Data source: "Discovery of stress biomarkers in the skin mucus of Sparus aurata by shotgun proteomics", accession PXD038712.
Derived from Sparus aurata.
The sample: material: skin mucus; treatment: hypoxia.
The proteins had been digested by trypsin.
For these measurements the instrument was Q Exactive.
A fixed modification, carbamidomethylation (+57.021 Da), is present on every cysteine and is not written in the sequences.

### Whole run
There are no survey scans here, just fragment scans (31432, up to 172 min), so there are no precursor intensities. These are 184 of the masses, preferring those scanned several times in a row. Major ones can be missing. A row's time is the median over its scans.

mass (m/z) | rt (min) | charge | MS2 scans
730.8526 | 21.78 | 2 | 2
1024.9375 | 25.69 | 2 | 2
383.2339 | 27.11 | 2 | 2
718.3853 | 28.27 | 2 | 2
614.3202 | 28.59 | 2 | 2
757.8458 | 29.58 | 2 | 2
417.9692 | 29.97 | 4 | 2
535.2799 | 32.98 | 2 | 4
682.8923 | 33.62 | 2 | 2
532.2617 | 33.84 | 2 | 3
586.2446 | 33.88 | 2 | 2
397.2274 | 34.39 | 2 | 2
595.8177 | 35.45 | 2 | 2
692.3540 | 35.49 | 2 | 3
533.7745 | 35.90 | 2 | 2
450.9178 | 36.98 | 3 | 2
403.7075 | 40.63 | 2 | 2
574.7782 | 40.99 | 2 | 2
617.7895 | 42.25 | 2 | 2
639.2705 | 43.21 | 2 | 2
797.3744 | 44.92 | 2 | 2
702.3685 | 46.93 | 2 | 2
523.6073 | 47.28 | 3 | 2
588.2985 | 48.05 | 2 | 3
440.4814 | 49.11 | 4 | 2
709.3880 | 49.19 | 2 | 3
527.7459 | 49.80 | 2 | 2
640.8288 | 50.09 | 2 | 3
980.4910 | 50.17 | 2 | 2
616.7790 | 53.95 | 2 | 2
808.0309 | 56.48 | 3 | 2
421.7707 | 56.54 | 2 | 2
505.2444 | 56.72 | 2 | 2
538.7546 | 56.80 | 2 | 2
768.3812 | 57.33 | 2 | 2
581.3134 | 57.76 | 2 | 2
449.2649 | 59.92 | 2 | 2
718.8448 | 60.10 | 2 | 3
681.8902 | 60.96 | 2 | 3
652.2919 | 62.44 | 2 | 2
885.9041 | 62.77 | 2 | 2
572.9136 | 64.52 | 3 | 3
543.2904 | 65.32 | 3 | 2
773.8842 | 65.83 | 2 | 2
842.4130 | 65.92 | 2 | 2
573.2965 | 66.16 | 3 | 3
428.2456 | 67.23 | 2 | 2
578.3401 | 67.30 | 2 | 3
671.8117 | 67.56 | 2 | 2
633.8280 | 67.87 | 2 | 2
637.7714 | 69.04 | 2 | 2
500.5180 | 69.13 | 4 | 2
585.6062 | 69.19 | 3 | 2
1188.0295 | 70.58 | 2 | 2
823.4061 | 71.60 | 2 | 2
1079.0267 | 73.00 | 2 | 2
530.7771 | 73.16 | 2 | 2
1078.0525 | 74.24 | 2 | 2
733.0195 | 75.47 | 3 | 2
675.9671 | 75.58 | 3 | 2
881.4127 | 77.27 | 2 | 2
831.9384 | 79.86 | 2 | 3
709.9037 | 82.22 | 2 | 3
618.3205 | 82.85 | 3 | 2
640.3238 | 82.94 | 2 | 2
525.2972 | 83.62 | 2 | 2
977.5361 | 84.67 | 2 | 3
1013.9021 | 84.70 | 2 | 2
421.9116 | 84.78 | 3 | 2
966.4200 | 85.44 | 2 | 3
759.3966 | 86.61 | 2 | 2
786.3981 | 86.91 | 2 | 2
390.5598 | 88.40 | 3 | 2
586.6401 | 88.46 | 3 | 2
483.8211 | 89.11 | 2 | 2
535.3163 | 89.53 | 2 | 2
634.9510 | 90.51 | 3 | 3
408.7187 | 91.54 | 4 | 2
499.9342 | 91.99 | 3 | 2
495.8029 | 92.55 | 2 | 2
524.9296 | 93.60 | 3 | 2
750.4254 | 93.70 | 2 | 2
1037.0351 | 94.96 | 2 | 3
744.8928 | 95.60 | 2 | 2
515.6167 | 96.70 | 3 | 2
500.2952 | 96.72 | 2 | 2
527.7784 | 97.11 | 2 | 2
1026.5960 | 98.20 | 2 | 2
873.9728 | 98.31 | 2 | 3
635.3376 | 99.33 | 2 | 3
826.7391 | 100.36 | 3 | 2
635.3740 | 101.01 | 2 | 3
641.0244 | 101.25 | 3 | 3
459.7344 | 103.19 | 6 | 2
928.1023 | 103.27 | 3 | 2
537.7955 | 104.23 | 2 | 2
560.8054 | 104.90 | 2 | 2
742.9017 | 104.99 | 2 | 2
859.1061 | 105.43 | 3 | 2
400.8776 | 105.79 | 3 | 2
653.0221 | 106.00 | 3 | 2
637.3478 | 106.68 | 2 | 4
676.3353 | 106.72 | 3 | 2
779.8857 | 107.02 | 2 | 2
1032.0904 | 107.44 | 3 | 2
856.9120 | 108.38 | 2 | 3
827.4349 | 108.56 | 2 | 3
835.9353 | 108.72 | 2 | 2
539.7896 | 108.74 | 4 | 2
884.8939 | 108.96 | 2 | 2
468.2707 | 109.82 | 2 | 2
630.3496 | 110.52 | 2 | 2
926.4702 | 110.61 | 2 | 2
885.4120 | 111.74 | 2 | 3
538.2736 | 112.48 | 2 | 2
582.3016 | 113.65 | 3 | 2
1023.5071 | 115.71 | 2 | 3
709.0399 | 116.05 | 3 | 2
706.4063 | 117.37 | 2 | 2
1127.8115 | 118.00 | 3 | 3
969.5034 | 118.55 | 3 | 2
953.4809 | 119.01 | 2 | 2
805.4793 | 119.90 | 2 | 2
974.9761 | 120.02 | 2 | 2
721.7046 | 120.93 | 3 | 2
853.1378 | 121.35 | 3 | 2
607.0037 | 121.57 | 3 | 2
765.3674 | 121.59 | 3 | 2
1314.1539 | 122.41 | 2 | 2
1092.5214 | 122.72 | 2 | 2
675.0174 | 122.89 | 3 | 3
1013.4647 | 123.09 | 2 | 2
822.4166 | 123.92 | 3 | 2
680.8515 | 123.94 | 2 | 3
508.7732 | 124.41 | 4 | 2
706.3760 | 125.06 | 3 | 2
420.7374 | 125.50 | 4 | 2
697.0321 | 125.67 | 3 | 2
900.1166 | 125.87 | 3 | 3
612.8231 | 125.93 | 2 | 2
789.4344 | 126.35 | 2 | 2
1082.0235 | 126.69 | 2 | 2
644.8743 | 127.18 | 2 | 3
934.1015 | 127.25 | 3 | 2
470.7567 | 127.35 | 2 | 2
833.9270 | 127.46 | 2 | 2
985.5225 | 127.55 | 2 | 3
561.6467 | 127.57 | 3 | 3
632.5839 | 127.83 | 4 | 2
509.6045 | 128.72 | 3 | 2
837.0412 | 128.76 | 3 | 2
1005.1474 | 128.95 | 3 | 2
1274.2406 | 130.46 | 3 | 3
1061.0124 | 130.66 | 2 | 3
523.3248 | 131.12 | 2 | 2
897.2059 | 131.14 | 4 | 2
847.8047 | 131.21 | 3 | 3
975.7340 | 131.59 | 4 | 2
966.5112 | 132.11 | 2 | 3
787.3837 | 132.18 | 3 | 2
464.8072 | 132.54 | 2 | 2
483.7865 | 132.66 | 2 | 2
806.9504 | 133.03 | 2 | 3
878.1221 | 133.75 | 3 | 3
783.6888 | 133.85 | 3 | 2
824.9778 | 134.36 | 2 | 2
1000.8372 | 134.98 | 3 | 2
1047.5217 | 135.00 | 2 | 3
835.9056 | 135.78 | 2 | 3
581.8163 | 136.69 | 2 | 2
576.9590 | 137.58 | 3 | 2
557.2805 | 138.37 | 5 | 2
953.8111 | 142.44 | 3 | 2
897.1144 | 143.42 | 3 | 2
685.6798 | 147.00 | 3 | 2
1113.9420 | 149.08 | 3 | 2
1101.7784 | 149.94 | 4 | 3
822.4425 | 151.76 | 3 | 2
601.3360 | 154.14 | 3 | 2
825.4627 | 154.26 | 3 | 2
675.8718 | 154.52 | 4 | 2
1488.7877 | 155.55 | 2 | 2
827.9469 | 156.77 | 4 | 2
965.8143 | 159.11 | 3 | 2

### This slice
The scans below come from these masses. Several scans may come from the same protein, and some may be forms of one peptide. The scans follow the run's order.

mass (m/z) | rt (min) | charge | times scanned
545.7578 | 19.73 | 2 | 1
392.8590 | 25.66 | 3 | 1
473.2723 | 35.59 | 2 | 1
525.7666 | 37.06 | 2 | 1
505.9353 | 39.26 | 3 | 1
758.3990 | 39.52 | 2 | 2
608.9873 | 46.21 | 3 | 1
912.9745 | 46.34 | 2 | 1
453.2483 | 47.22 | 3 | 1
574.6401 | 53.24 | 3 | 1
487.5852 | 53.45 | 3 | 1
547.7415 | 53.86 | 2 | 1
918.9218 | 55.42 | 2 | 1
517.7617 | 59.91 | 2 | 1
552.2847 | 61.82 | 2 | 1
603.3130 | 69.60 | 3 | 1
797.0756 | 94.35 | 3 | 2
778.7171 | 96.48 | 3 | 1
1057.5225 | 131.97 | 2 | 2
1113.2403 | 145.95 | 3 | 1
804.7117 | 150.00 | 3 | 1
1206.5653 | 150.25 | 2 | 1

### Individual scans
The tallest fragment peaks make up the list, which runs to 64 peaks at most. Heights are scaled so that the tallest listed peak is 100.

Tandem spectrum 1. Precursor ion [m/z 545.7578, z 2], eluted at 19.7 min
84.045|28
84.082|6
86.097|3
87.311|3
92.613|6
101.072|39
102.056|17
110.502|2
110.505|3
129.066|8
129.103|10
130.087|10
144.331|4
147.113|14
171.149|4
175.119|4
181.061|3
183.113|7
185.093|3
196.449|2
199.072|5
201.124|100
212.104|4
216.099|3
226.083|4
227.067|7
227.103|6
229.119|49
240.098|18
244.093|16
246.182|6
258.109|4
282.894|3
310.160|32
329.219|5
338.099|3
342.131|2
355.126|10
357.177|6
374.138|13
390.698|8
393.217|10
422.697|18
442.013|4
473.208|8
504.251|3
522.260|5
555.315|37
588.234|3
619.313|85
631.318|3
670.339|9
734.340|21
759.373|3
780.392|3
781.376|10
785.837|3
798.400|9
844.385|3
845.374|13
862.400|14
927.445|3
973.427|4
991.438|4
Ions assigned: 84.05 immonium E-H2O, 84.08 immonium K-NH3, 101.07 immonium Q, 102.06 immonium E, 129.10 y1-H2O, 130.09 y1-NH3, 147.11 y1, 201.12 a2, 216.10 internal QD-CO, 227.10 internal PE, 229.12 b2, 240.10 internal EQ-H2O, 244.09 internal QD, 246.18 y2, 258.11 internal EQ, 310.16 y5^2+, 329.22 y3-CH4SO, 342.13 internal DPE, 357.18 b3, 374.14 internal PEM(ox), 393.22 y3, 422.70 y7-H2O^2+, 473.21 internal PEM(ox)V, 504.25 y4-H2O, 522.26 y4, 555.32 y5-CH4SO, 619.31 y5, 670.34 y6-CH4SO, 734.34 y6, 798.40 y7-CH4SO, 844.39 y7-H2O, 845.37 y7-NH3, 862.40 y7, 927.45 y8-CH4SO, 973.43 y8-H2O, 991.44 y8
ID: VEQDPEM(ox)VK
ID confidence: confident
Protein: Envoplakin a (evpla, A0A671YGU6)

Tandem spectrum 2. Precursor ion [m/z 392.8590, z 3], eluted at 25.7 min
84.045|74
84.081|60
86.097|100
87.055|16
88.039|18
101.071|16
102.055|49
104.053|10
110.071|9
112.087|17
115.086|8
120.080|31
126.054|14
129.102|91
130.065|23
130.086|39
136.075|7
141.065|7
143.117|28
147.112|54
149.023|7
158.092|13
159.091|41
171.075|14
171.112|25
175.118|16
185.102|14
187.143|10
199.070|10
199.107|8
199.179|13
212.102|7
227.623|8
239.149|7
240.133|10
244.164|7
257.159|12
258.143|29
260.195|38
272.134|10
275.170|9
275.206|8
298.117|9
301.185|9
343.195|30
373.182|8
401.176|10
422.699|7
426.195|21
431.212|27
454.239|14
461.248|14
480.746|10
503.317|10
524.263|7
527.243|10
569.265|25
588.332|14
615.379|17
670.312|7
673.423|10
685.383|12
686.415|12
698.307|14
Ions assigned: 84.05 immonium E-H2O, 84.08 immonium K-NH3, 88.04 immonium D, 101.07 immonium Q, 102.06 a1, 112.09 immonium R-NH3, 129.10 y1-H2O, 130.09 y1-NH3, 147.11 y1, 159.09 immonium W, 199.07 b2-H2O, 227.62 b4-H2O^2+, 257.16 y2-H2O, 258.14 y2-NH3, 275.17 y2, 401.18 internal RDE, 422.70 y6-NH3^2+, 431.21 y6^2+, 454.24 b4-H2O, 461.25 y3, 480.75 y7^2+, 524.26 y8^2+, 569.27 b5-H2O, 698.31 b6-H2O
ID: ESVRDEWQK
ID confidence: confident
Protein: Envoplakin a (evpla, A0A671YGU6)

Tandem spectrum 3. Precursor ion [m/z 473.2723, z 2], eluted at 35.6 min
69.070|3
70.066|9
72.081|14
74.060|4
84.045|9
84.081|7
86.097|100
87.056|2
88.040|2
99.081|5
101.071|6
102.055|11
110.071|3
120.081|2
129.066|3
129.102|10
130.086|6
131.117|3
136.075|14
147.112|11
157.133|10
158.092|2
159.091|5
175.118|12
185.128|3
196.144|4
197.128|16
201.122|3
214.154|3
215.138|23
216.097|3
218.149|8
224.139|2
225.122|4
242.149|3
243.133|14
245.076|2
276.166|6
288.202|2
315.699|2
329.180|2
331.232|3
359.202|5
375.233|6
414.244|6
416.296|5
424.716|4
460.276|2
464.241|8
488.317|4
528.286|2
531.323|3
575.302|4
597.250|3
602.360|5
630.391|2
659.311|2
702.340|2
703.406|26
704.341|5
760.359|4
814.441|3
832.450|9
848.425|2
Ions assigned: 72.08 immonium V, 74.06 immonium T, 84.05 immonium E-H2O, 86.10 immonium L/I, 87.06 immonium N, 102.06 immonium E, 158.09 y1-NH3, 175.12 y1, 201.12 internal VT, 215.14 a2, 216.10 internal TN, 225.12 b2-H2O, 243.13 b2, 276.17 y2, 329.18 internal TNL, 375.23 y3, 488.32 y4, 602.36 y5, 703.41 y6, 814.44 y7-H2O, 832.45 y7
ID: IETNLVTR
ID confidence: confident
Protein: Envoplakin a (evpla, A0A671YGU6)
Further peaks fit a co-eluting peptide: QLEDELAK, 2+, precursor 473.25. Ions: 147.11 y1, 218.15 y2, 242.15 b2, 331.23 y3, 460.28 y4, 575.30 y5, 704.34 y6

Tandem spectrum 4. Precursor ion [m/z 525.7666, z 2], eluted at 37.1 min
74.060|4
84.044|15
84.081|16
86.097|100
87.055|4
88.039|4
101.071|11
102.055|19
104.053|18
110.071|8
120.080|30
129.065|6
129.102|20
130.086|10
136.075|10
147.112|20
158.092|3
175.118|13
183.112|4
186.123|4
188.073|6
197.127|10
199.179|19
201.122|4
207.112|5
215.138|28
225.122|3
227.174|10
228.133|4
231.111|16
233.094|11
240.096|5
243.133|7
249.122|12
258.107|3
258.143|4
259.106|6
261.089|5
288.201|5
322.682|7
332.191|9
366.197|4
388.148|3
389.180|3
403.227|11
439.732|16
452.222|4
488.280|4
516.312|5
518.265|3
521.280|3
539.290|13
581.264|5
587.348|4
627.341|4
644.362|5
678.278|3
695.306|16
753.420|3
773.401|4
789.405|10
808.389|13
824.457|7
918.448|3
Ions assigned: 84.04 immonium E-H2O, 86.10 immonium L/I, 87.06 immonium N, 102.06 a1, 136.08 immonium Y, 158.09 y1-NH3, 175.12 y1, 215.14 a2, 225.12 b2-H2O, 243.13 b2, 452.22 y3, 581.26 y4, 678.28 y5-NH3, 695.31 y5, 808.39 y6
ID: EIINENYR
ID confidence: confident
Protein: Envoplakin a (evpla, A0A671YGU6)

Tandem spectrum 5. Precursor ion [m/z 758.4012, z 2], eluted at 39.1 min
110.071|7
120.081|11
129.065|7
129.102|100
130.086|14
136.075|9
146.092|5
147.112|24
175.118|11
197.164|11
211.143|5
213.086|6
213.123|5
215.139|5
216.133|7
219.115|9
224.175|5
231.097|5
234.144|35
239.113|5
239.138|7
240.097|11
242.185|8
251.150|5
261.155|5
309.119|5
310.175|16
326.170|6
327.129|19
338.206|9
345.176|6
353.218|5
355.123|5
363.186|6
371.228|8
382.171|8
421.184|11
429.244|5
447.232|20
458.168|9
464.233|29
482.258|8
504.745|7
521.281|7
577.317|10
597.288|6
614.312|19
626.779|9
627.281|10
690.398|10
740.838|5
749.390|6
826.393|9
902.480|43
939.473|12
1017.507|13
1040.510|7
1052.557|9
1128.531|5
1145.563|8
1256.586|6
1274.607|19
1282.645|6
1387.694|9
Ions assigned: 129.10 y1-H2O, 130.09 y1-NH3, 147.11 y1, 213.09 internal DP, 215.14 internal IT, 216.13 y2-H2O, 224.18 b2-H2O, 231.10 internal TE, 234.14 y2, 242.19 b2, 326.17 internal PDL, 345.18 y3-H2O, 353.22 b3-H2O, 363.19 y3, 371.23 b3, 464.23 y4, 482.26 b4-NH3, 577.32 y5, 597.29 b5-NH3, 614.31 b5, 690.40 y6, 749.39 precursor-H2O^2+, 826.39 b7, 902.48 y8, 939.47 b8, 1017.51 y9, 1052.56 b9, 1128.53 y10-NH3, 1145.56 y10, 1256.59 y11-H2O, 1274.61 y11, 1282.65 b11, 1387.69 y12
ID: KIEQDPDLITESK
ID confidence: confident
Protein: Envoplakin a (evpla, A0A671YGU6)

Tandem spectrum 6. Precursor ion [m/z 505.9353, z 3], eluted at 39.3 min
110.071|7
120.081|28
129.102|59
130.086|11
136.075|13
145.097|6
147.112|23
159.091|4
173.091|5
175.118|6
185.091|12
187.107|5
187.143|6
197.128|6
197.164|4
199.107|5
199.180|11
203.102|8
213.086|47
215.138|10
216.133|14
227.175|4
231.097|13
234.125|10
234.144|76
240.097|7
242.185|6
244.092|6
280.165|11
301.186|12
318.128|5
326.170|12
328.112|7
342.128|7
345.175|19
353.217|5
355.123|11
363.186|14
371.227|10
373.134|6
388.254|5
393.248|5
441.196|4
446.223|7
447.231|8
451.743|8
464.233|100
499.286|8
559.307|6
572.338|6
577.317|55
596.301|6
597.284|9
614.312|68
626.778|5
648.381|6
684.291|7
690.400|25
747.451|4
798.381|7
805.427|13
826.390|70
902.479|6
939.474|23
Same neutral mass as scan 5, at another charge and at about the same time. Shared peaks include that scan's b8, y1, y2, y3, y4, y5, y6 and y8.
Ions assigned: 129.10 y1-H2O, 130.09 y1-NH3, 147.11 y1, 173.09 y3-H2O^2+, 185.09 internal DP-CO, 187.14 internal IT-CO, 197.13 internal IT-H2O, 199.18 internal LI-CO, 203.10 internal TE-CO, 213.09 internal DP, 215.14 internal IT, 216.13 y2-H2O, 227.18 internal LI, 231.10 internal TE, 234.14 y2, 242.19 b2, 244.09 internal QD, 318.13 internal TES, 326.17 internal PDL, 328.11 internal DPD, 345.18 y3-H2O, 353.22 b3-H2O, 355.12 internal EQD-H2O, 363.19 y3, 371.23 b3, 373.13 internal EQD, 441.20 internal DPDL, 446.22 y4-H2O, 451.74 y8^2+, 464.23 y4, 499.29 b4, 559.31 y5-H2O, 577.32 y5, 596.30 b5-H2O, 597.28 b5-NH3, 614.31 b5, 690.40 y6, 805.43 y7, 826.39 b7, 902.48 y8, 939.47 b8
ID: KIEQDPDLITESK
ID confidence: confident
Protein: Envoplakin a (evpla, A0A671YGU6)

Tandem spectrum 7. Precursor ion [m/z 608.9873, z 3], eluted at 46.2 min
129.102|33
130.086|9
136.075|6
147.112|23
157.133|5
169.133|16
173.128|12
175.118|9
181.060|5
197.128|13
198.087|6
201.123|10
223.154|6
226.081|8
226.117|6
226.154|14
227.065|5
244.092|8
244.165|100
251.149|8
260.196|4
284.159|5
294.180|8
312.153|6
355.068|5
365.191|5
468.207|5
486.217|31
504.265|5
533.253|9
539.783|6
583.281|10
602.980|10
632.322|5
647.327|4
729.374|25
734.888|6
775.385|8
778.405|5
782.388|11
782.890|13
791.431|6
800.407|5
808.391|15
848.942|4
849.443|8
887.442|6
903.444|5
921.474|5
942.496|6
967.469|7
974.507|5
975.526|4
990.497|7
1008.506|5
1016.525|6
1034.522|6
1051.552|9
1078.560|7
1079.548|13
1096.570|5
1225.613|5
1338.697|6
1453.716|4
Ions assigned: 129.10 y1-H2O, 130.09 y1-NH3, 147.11 y1, 169.13 internal PV-CO, 173.13 internal IS-CO, 197.13 internal PV, 201.12 internal IS, 226.08 b2-H2O, 226.12 internal PQ, 226.15 y2-H2O, 227.07 b2-NH3, 244.09 b2, 244.17 y2, 284.16 internal PVS, 365.19 y7^2+, 486.22 internal PVSSD, 504.27 b9-H2O^2+, 533.25 y5, 539.78 b10-H2O^2+, 583.28 b5-NH3, 602.98 precursor-H2O^3+, 632.32 y6, 729.37 y7, 734.89 y14^2+, 782.39 b15-H2O^2+, 782.89 b15-H2O^2+ isotope, 791.43 y15^2+, 800.41 y8, 808.39 b7-NH3, 848.94 y16^2+, 849.44 y16^2+ isotope, 887.44 y9, 921.47 b8-NH3, 1008.51 b9-NH3, 1078.56 b10-H2O, 1079.55 b10-NH3, 1096.57 b10
ID: QDISRPQLSAPVSSDPK
ID confidence: confident
Protein: Envoplakin a (evpla, A0A671YGU6)

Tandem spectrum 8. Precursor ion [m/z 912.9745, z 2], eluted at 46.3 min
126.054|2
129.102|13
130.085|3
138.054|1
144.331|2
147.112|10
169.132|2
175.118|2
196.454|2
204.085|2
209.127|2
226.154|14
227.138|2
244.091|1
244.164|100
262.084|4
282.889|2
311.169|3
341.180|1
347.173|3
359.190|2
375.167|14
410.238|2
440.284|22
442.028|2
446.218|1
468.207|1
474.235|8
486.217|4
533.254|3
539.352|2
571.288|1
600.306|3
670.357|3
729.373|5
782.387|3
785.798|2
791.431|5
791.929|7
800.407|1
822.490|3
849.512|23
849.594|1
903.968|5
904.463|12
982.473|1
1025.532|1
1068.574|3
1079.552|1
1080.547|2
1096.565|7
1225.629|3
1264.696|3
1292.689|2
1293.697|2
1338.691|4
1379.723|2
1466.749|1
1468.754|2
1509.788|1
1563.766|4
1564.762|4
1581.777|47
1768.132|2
The same neutral mass as scan 7, in a different charge state and at about the same time. Shared peaks include that scan's b2, b10, y1, y2, y5, y7, y8 and y15^2+.
Ions assigned: 129.10 y1-H2O, 130.09 y1-NH3, 147.11 y1, 226.15 y2-H2O, 227.14 y2-NH3, 244.09 b2, 244.16 y2, 341.18 y3-H2O, 359.19 y3, 446.22 y4, 486.22 internal PVSSD, 533.25 y5, 600.31 b5, 729.37 y7, 782.39 b15-H2O^2+, 791.43 y15^2+, 791.93 y15^2+ isotope, 800.41 y8, 903.97 precursor-H2O^2+, 904.46 precursor-NH3^2+, 1025.53 b9, 1068.57 a10, 1079.55 b10-NH3, 1080.55 b10-NH3 isotope, 1096.57 b10, 1225.63 y12, 1264.70 a12, 1292.69 b12, 1293.70 b12 isotope, 1379.72 b13, 1466.75 b14, 1468.75 y14, 1563.77 b15-H2O, 1564.76 b15-NH3, 1581.78 b15
ID: QDISRPQLSAPVSSDPK
ID confidence: confident
Protein: Envoplakin a (evpla, A0A671YGU6)

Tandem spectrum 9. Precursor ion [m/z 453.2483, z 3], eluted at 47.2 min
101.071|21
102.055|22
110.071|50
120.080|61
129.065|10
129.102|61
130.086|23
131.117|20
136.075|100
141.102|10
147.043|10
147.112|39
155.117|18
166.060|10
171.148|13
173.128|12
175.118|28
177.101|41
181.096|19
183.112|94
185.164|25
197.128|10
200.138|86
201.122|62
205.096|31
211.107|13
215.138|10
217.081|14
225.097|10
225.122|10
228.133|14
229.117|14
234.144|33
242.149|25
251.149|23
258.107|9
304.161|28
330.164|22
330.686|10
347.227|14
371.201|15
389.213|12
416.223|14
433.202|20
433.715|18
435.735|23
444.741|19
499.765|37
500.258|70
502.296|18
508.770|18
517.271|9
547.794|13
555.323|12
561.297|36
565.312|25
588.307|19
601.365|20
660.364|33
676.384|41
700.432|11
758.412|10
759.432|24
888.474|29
Ions assigned: 101.07 immonium Q, 102.06 a1, 175.12 y1, 201.12 a2, 211.11 b2-H2O, 229.12 b2, 304.16 y2, 330.69 y5^2+, 433.20 y3, 435.74 y7-H2O^2+, 444.74 y7^2+, 499.77 y8-H2O^2+, 500.26 y8-NH3^2+, 508.77 y8^2+, 561.30 y4, 565.31 y9^2+, 660.36 y5, 759.43 y6, 888.47 y7
ID: EVLQEVVKEER
ID confidence: confident
Protein: Envoplakin a (evpla, A0A671YGU6)

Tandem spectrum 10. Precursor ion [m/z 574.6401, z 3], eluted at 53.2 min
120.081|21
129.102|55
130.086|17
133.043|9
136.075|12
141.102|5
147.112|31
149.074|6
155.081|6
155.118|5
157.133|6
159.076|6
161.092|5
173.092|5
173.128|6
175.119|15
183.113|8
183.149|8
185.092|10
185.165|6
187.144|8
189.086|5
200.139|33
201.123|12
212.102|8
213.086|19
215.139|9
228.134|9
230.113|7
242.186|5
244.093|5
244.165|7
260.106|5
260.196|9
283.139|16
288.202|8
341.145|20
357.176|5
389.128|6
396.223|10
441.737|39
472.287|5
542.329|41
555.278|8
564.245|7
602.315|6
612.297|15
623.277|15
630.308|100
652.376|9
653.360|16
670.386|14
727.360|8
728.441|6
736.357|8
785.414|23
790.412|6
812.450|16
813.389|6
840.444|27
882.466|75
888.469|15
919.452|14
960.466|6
Ions assigned: 129.10 y1-H2O, 130.09 y1-NH3, 147.11 y1, 155.08 internal GP, 173.13 internal LS-CO, 183.11 internal LS-H2O, 185.09 internal PD-CO, 201.12 internal LS, 212.10 internal PN, 213.09 internal PD, 242.19 b2, 244.09 internal DQ, 260.20 y2, 283.14 internal PNA, 341.15 internal PDQ, 389.13 internal SEDG, 396.22 internal PNAI, 441.74 y8^2+, 542.33 y5, 555.28 b5-H2O, 602.32 a6, 612.30 b6-H2O, 623.28 internal PDQPNA, 630.31 b6, 653.36 y6-NH3, 670.39 y6, 727.36 b7, 785.41 y7, 812.45 a8, 840.44 b8, 882.47 y8
ID: KLSEDGPIPDQPNAIK
ID confidence: confident
Protein: Envoplakin a (evpla, A0A671YGU6)

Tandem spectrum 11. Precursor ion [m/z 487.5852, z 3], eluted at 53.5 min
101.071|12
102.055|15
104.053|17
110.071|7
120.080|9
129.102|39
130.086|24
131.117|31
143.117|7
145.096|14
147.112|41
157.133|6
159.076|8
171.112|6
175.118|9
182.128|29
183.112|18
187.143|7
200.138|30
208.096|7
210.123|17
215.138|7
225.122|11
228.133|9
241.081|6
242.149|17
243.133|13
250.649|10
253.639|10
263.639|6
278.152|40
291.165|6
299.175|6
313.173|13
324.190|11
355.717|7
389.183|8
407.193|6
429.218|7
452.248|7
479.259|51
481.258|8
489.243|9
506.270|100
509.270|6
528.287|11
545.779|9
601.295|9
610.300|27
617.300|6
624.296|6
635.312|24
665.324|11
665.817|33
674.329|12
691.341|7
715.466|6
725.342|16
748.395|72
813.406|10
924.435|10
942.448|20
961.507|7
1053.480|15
Ions assigned: 101.07 immonium Q, 102.06 immonium E, 104.05 immonium M, 129.10 y1-H2O, 130.09 y1-NH3, 147.11 y1, 225.12 b2-NH3, 242.15 b2, 278.15 y2, 389.18 y3-H2O, 407.19 y3, 481.26 y8^2+, 545.78 y9^2+, 601.30 y10-H2O^2+, 610.30 y10^2+, 665.32 y11-H2O^2+, 665.82 y11-NH3^2+, 674.33 y11^2+, 924.44 b8-NH3, 961.51 y8
ID: LQEEGDRLIEMK
ID confidence: confident
Protein: Envoplakin a (evpla, A0A671YGU6)

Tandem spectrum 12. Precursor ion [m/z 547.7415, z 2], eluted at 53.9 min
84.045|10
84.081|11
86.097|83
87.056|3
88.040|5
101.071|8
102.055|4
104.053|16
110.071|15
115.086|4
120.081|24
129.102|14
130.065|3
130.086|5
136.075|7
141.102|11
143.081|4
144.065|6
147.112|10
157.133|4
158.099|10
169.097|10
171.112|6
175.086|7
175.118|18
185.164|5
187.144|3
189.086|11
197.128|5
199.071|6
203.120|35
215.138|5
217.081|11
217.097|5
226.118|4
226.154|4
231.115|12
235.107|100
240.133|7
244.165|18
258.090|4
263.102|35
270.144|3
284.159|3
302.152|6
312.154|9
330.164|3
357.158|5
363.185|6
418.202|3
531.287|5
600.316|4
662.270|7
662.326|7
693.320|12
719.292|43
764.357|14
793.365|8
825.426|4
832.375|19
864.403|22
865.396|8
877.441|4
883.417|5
Ions assigned: 84.05 immonium E-H2O, 86.10 immonium L/I, 88.04 a1, 101.07 immonium Q, 102.06 immonium E, 120.08 immonium F, 171.11 internal LG, 175.12 y1, 235.11 a2, 263.10 b2, 418.20 y3, 662.27 y5, 719.29 y6, 832.38 y7
ID: DFLGDEQDR
ID confidence: confident
Protein: Envoplakin a (evpla, A0A671YGU6)

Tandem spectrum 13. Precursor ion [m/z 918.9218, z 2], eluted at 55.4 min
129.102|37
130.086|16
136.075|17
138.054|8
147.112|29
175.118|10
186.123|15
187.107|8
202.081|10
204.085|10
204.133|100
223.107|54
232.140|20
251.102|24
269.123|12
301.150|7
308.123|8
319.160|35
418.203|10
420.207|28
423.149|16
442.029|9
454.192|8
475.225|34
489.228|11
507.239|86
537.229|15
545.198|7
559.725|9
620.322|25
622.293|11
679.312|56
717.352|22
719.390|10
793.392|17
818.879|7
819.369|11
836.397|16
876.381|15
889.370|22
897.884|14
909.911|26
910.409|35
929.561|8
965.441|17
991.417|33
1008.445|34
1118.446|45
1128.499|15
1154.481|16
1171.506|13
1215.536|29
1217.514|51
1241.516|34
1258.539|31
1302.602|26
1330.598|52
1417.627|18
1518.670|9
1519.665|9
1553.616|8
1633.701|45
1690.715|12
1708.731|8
Ions assigned: 129.10 y1-H2O, 130.09 y1-NH3, 147.11 y1, 186.12 y2-H2O, 187.11 y2-NH3, 202.08 b2, 204.13 y2, 301.15 y3-H2O, 319.16 y3, 420.21 y4, 489.23 y5-H2O, 507.24 y5, 559.73 b9^2+, 620.32 y6, 717.35 y12^2+, 719.39 y7, 909.91 precursor-H2O^2+, 910.41 precursor-NH3^2+, 1118.45 b9, 1217.51 b10, 1302.60 a11, 1330.60 b11, 1417.63 b12, 1518.67 b13, 1519.67 b13 isotope, 1633.70 b14, 1690.72 b15
ID: SNSDNERWEVISTDGK
ID confidence: confident
Protein: Envoplakin a (evpla, A0A671YGU6)

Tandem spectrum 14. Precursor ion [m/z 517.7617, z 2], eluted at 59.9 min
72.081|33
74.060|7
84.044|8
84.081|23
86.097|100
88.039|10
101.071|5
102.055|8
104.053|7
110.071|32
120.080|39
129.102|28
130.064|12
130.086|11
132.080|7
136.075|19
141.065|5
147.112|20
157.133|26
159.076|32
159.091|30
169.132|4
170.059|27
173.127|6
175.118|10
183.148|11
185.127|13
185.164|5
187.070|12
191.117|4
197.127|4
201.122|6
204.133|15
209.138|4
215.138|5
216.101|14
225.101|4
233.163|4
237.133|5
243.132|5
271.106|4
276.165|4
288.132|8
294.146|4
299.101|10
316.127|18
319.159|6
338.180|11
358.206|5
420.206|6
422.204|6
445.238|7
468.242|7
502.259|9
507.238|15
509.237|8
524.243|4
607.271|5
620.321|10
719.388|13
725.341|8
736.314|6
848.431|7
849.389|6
Relative to scan 13, this peptide measures about 802.32 Da lighter. Shared peaks include scan 13's y1, y2, y3, y4, y5, y6 and y7. Moved by the same mass: that scan's b9 to 316.13 (b2 here).
Ions assigned: 72.08 immonium V, 74.06 immonium T, 84.04 immonium E-H2O, 84.08 immonium K-NH3, 86.10 immonium L/I, 88.04 immonium D, 102.06 immonium E, 129.10 y1-H2O, 130.09 y1-NH3, 147.11 y1, 159.09 immonium W, 204.13 y2, 288.13 a2, 316.13 b2, 319.16 y3, 420.21 y4, 507.24 y5, 620.32 y6, 719.39 y7, 848.43 y8
ID: WEVISTDGK
ID confidence: confident
Protein: Envoplakin a (evpla, A0A671YGU6)

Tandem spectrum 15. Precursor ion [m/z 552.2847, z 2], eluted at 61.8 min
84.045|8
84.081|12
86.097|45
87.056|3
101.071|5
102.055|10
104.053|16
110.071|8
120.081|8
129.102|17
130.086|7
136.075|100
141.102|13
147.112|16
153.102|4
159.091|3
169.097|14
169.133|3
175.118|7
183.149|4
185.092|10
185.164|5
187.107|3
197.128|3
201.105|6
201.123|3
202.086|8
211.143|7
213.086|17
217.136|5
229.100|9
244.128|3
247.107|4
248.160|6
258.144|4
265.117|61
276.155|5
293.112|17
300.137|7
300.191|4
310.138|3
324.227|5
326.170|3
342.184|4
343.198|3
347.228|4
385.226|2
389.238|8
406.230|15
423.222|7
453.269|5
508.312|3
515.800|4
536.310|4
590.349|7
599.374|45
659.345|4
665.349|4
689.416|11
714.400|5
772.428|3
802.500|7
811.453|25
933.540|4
Ions assigned: 84.05 immonium E-H2O, 84.08 immonium K-NH3, 86.10 immonium L/I, 102.06 immonium E, 129.10 y1-H2O, 130.09 y1-NH3, 136.08 immonium Y, 147.11 y1, 183.15 internal PL-CO, 185.09 internal PD-CO, 211.14 internal PL, 213.09 internal PD, 258.14 y2-H2O, 265.12 a2, 276.16 y2, 293.11 b2, 300.19 y5^2+, 310.14 internal PDP, 324.23 internal PLL, 326.17 internal DPL, 389.24 y3, 406.23 y7^2+, 423.22 internal PDPL, 453.27 internal PLLE, 536.31 internal PDPLL, 599.37 y5, 665.35 internal PDPLLE, 714.40 y6, 811.45 y7
ID: YEPDPLLEK
ID confidence: confident
Protein: Envoplakin a (evpla, A0A671YGU6)
Further peaks fit a co-eluting peptide: APMIVSGVVTK, 2+, precursor 551.32. Ions: 169.10 b2, 248.16 y2, 300.14 b3, 347.23 y3, 590.35 y6, 689.42 y7, 802.50 y8, 933.54 y9

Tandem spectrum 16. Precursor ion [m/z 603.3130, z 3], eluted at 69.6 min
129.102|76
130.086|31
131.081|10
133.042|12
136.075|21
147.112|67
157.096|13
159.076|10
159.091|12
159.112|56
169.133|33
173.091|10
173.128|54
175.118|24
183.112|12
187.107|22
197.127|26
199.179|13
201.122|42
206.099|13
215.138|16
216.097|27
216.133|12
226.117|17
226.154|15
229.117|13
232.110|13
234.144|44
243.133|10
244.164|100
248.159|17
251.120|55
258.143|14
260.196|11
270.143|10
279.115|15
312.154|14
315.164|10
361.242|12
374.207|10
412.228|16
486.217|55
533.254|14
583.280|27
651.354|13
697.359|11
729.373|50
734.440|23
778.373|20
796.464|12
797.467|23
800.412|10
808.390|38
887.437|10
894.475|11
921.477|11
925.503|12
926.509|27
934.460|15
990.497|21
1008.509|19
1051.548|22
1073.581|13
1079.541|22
Compared with scan 8, this peptide measures about 17.02 Da lighter. The peaks in common include that scan's y1, y2, y5, y7 and y8. Moved by the same mass: that scan's b5 to 583.28, b9 to 1008.51, b10 to 1079.54.
Ions assigned: 129.10 y1-H2O, 130.09 y1-NH3, 147.11 y1, 226.15 y2-H2O, 244.16 y2, 312.15 a3, 486.22 internal PVSSD, 533.25 y5, 583.28 b5, 729.37 y7, 800.41 y8, 808.39 b7, 887.44 y9, 921.48 b8, 990.50 b9-H2O, 1008.51 b9, 1051.55 a10, 1079.54 b10
ID: (pyro)-QDISRPQLSAPVSSDPK
ID confidence: confident
Protein: Envoplakin a (evpla, A0A671YGU6)

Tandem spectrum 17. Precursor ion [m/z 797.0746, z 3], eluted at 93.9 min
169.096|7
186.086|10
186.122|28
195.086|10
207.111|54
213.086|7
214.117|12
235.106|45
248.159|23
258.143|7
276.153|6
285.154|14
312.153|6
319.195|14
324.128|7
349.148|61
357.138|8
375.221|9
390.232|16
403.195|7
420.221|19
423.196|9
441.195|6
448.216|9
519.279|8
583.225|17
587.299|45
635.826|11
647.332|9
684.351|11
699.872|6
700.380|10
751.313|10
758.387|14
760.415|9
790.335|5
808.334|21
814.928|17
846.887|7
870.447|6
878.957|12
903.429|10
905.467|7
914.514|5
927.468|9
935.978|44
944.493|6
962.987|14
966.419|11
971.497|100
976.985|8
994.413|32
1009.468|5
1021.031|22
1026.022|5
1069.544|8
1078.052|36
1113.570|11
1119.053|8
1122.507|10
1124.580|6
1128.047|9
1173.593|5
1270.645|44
Ions assigned: 186.09 internal AN, 186.12 internal NV-CO, 207.11 a2, 214.12 internal NV, 235.11 b2, 248.16 y2, 285.15 internal ANV, 319.20 y3, 349.15 b3, 390.23 y4, 420.22 a4, 448.22 b4, 519.28 y5, 647.33 y6, 758.39 y13^2+, 760.42 y7, 814.93 y14^2+, 870.45 y15-NH3^2+, 878.96 y15^2+, 962.99 y17-NH3^2+, 971.50 y17^2+, 1021.03 y18^2+, 1069.54 y19-NH3^2+, 1078.05 y19^2+, 1113.57 y20^2+
ID: YANVANQLNERENLLQEAATK
ID confidence: confident
Protein: Envoplakin a (evpla, A0A671YGU6)

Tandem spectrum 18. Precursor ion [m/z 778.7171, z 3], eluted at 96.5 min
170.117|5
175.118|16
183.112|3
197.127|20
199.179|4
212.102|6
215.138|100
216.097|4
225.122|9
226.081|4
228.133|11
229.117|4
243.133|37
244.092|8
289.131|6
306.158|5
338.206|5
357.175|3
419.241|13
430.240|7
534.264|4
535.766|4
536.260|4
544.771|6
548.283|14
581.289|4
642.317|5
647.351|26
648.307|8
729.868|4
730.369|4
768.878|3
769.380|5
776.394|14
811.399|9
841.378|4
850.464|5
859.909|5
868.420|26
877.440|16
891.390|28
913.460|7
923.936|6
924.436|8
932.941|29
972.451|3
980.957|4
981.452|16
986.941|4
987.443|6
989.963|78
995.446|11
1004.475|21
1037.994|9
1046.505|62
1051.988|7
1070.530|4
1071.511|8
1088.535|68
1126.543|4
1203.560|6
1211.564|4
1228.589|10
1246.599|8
Ions assigned: 175.12 y1, 212.10 internal PN, 215.14 a2, 216.10 internal NT, 225.12 b2-H2O, 226.08 internal NE-H2O, 228.13 internal IN, 229.12 internal EV, 243.13 b2, 244.09 internal NE, 289.13 y2-NH3, 306.16 y2, 338.21 b3-H2O, 357.18 internal INE, 419.24 y3, 534.26 internal YRVD, 535.77 y9-H2O^2+, 536.26 y9-NH3^2+, 544.77 y9^2+, 548.28 y4, 581.29 b5-H2O, 647.35 y5, 729.87 y12^2+, 730.37 y12^2+ isotope, 776.39 y6, 811.40 y13^2+, 859.91 y14-NH3^2+, 868.42 y14^2+, 877.44 y7, 923.94 y15-H2O^2+, 924.44 y15-NH3^2+, 932.94 y15^2+, 980.96 y16-H2O^2+, 981.45 y16-NH3^2+, 989.96 y16^2+, 1037.99 y17-NH3^2+, 1046.51 y17^2+, 1070.53 y9-H2O, 1071.51 y9-NH3, 1088.54 y9, 1203.56 y10, 1228.59 b10-H2O, 1246.60 b10
ID: EIINENYRVDPNTEVEIMR
ID confidence: confident
Protein: Envoplakin a (evpla, A0A671YGU6)

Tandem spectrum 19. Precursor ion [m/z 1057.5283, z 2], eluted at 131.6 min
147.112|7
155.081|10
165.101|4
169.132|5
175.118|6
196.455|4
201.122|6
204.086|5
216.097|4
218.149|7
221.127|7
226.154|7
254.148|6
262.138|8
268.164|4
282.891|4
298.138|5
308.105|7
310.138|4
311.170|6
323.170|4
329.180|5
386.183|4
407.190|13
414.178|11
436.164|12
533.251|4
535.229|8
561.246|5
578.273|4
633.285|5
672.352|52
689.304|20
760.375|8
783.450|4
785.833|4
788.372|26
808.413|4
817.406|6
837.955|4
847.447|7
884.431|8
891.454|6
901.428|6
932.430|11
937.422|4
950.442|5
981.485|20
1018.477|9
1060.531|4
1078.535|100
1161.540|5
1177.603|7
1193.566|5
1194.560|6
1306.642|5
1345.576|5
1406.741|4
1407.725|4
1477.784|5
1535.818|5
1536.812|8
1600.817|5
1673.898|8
Ions assigned: 147.11 y1, 221.13 a2, 254.15 internal PGV, 262.14 y2, 298.14 internal PEA, 310.14 internal PPD, 407.19 internal PPPD, 414.18 internal PGVC, 436.16 internal CFQ, 535.23 internal VCFQ, 561.25 internal PGVCF, 633.29 internal PPPDPE, 672.35 y6, 689.30 internal PGVCFQ, 884.43 y8, 937.42 b8, 981.49 y9, 1018.48 b9-H2O, 1060.53 y10-H2O, 1078.54 y10, 1177.60 y11
ID: TFPGVCFQVPPPDPEAIDK
ID confidence: fairly confident
Protein: Envoplakin a (evpla, A0A671YGU6)

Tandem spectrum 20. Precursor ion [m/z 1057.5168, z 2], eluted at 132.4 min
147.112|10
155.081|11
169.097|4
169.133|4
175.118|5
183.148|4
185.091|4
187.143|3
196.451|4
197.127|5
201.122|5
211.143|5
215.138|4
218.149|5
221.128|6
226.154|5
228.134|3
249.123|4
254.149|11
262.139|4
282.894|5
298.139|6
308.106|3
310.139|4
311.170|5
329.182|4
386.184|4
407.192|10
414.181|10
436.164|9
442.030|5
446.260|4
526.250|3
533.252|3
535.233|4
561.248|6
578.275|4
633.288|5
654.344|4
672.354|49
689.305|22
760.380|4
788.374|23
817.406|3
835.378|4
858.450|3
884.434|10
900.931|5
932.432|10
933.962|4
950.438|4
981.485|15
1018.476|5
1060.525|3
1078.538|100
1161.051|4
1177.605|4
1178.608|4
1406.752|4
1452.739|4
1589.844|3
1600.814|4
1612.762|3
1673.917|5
The same precursor as scan 19. Shared peaks include scan 19's y1, y2, y6, y8, y9, y10 and y11.
Ions assigned: 147.11 y1, 155.08 internal PG, 169.13 internal VP-CO, 197.13 internal VP, 221.13 a2, 228.13 internal QV, 249.12 b2, 254.15 internal PGV, 262.14 y2, 298.14 internal PEA, 308.11 internal CF, 310.14 internal PPD, 407.19 internal PPPD, 414.18 internal PGVC, 436.16 internal CFQ, 446.26 y4, 526.25 internal PEAID, 535.23 internal VCFQ, 561.25 internal PGVCF, 633.29 internal PPPDPE, 654.34 y6-H2O, 672.35 y6, 689.31 internal PGVCFQ, 884.43 y8, 981.49 y9, 1018.48 b9-H2O, 1060.53 y10-H2O, 1078.54 y10, 1177.61 y11, 1178.61 y11 isotope, 1452.74 y13, 1612.76 y14
ID: TFPGVCFQVPPPDPEAIDK
ID confidence: confident
Protein: Envoplakin a (evpla, A0A671YGU6)

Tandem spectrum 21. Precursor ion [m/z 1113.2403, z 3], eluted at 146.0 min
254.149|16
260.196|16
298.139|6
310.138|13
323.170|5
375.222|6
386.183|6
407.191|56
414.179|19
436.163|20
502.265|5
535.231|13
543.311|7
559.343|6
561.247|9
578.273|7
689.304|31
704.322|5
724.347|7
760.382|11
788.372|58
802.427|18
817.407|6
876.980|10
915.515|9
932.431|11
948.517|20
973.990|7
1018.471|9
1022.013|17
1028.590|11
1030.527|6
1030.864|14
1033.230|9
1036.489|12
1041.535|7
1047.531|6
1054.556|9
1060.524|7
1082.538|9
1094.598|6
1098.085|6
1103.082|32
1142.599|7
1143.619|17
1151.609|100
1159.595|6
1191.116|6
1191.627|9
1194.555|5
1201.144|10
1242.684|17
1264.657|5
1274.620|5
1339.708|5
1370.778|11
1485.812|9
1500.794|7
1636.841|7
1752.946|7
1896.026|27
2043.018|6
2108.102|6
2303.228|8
Against scan 19, this peptide measures about 1223.66 Da heavier. Shifted by that mass: scan 19's y1 to 1370.78 (y13 here), y2 to 1485.81 (y14 here), y6 to 1896.03 (y18 here), y8 to 2108.10 (y20 here).
Ions assigned: 254.15 internal PGV, 260.20 y2, 298.14 internal PEA, 310.14 internal PPD, 375.22 y3, 407.19 internal PPPD, 414.18 internal PGVC, 436.16 internal CFQ, 502.27 b5, 535.23 internal VCFQ, 559.34 y5, 561.25 internal PGVCF, 689.30 internal PGVCFQ, 802.43 y8, 915.52 y9, 948.52 y18^2+, 1018.47 b9-H2O, 1028.59 y10, 1030.53 y29^3+, 1030.86 y29^3+ isotope, 1036.49 b9, 1054.56 y20^2+, 1103.08 y21^2+, 1142.60 y22-H2O^2+, 1143.62 y11, 1151.61 y22^2+, 1201.14 y23^2+, 1242.68 y12, 1370.78 y13, 1485.81 y14, 1896.03 y18, 2108.10 y20
ID: TFPGVCFQVPPPDPEAIDKVDLLGGELADIK
ID confidence: confident
Protein: Envoplakin a (evpla, A0A671YGU6)

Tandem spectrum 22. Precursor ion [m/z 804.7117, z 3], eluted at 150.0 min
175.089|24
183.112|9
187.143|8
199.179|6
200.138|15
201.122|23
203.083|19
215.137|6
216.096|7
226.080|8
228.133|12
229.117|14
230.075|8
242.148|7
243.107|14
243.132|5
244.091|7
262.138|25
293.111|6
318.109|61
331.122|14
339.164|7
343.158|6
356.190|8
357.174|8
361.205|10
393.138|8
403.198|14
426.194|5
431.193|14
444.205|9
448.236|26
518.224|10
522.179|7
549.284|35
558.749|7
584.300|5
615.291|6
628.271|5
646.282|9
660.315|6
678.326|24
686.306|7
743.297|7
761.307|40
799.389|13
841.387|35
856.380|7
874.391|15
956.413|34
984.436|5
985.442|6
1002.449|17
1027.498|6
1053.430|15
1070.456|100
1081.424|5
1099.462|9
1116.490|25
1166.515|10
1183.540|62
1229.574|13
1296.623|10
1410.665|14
Ions assigned: 175.09 a2, 183.11 internal LS-H2O, 200.14 internal NL-CO, 201.12 internal LS, 203.08 b2, 216.10 internal SQ, 228.13 internal NL, 229.12 internal DL, 230.08 internal ND, 242.15 internal LQ, 243.11 internal QN, 244.09 internal QD, 262.14 y2, 293.11 internal YE, 318.11 b3, 331.12 internal SQD, 343.16 internal LND, 356.19 internal LQN, 357.17 internal QDL, 361.21 y3, 393.14 internal NDY, 403.20 a4, 431.19 b4, 444.21 internal DLSQ, 448.24 y4, 518.22 b5, 522.18 internal NDYE, 549.28 y5, 628.27 b6-H2O, 646.28 b6, 660.32 y6-H2O, 678.33 y6, 743.30 b7-H2O, 761.31 b7, 841.39 y7, 856.38 b8-H2O, 874.39 b8, 956.41 y8, 984.44 b9-H2O, 985.44 b9-H2O isotope, 1002.45 b9, 1053.43 y9-NH3, 1070.46 y9, 1099.46 b10-NH3, 1116.49 b10, 1166.52 y10-NH3, 1183.54 y10, 1229.57 b11, 1296.62 y11, 1410.67 y12
ID: MADLSQDLQNLLNDYETSVDK
ID confidence: confident
Protein: Envoplakin a (evpla, A0A671YGU6)

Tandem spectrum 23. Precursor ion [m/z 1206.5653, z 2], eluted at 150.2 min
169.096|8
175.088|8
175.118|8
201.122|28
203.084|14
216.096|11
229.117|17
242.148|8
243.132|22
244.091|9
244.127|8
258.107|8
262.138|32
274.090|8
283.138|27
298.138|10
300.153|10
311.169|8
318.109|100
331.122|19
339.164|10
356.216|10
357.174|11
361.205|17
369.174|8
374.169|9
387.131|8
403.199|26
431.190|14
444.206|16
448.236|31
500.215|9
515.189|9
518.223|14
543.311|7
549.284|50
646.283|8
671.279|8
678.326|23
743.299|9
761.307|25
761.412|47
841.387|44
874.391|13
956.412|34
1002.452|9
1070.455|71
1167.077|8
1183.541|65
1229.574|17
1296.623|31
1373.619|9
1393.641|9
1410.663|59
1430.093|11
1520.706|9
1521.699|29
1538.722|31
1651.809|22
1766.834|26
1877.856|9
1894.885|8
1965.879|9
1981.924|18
The same neutral mass as scan 22, at another charge and at about the same time. Recurring here: scan 22's y5, y6, y7, y8, y9, y10, y11 and y12.
Ions assigned: 175.09 a2, 201.12 internal LS, 203.08 b2, 216.10 internal SQ, 229.12 internal DL, 242.15 internal LQ, 244.09 internal QD, 244.13 y2-H2O, 262.14 y2, 300.15 internal ADL, 318.11 b3, 331.12 internal SQD, 357.17 internal QDL, 361.21 y3, 403.20 a4, 431.19 b4, 444.21 internal DLSQ, 448.24 y4, 500.22 b5-H2O, 518.22 b5, 549.28 y5, 646.28 b6, 678.33 y6, 743.30 b7-H2O, 761.31 b7, 841.39 y7, 874.39 b8, 956.41 y8, 1002.45 b9, 1070.46 y9, 1183.54 y10, 1229.57 b11, 1296.62 y11, 1393.64 y12-NH3, 1410.66 y12, 1520.71 y13-H2O, 1521.70 y13-NH3, 1538.72 y13, 1651.81 y14, 1766.83 y15, 1877.86 y16-NH3, 1894.89 y16, 1981.92 y17
ID: MADLSQDLQNLLNDYETSVDK
ID confidence: confident
Protein: Envoplakin a (evpla, A0A671YGU6)

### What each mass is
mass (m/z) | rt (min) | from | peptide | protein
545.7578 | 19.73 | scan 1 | VEQDPEM(ox)VK | evpla
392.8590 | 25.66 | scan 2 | ESVRDEWQK | evpla
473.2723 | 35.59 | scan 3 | IETNLVTR | evpla
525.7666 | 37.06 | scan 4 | EIINENYR | evpla
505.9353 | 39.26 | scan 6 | KIEQDPDLITESK | evpla
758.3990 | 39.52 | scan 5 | KIEQDPDLITESK | evpla
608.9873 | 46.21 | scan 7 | QDISRPQLSAPVSSDPK | evpla
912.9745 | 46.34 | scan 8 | QDISRPQLSAPVSSDPK | evpla
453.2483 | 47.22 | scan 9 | EVLQEVVKEER | evpla
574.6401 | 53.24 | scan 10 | KLSEDGPIPDQPNAIK | evpla
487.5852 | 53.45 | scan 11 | LQEEGDRLIEMK | evpla
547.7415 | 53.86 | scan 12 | DFLGDEQDR | evpla
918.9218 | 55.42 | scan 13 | SNSDNERWEVISTDGK | evpla
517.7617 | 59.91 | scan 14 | WEVISTDGK | evpla
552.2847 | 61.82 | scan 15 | YEPDPLLEK | evpla
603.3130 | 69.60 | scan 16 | (pyro)-QDISRPQLSAPVSSDPK | evpla
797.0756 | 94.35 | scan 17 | YANVANQLNERENLLQEAATK | evpla
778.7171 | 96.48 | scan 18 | EIINENYRVDPNTEVEIMR | evpla
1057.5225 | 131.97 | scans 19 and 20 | TFPGVCFQVPPPDPEAIDK | evpla
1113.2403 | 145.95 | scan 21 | TFPGVCFQVPPPDPEAIDKVDLLGGELADIK | evpla
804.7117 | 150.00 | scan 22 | MADLSQDLQNLLNDYETSVDK | evpla
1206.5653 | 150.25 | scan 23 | MADLSQDLQNLLNDYETSVDK | evpla

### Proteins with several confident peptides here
- Scans 1, 2, 3, 4, 5, 6, 7, 8, 9, 10, 11, 12, 13, 14, 15, 16, 17, 18, 19, 20, 21, 22 and 23: 18 peptides of Envoplakin a (evpla, A0A671YGU6). These scans cover residues 227-235, 273-284, 296-304, 423-438, 441-471, 486-502, 630-645, 707-727, 783-803, 1055-1063, 1114-1126, 1167-1185, 1225-1235, 1281-1288 and 1293-1301 of its 1991 residues.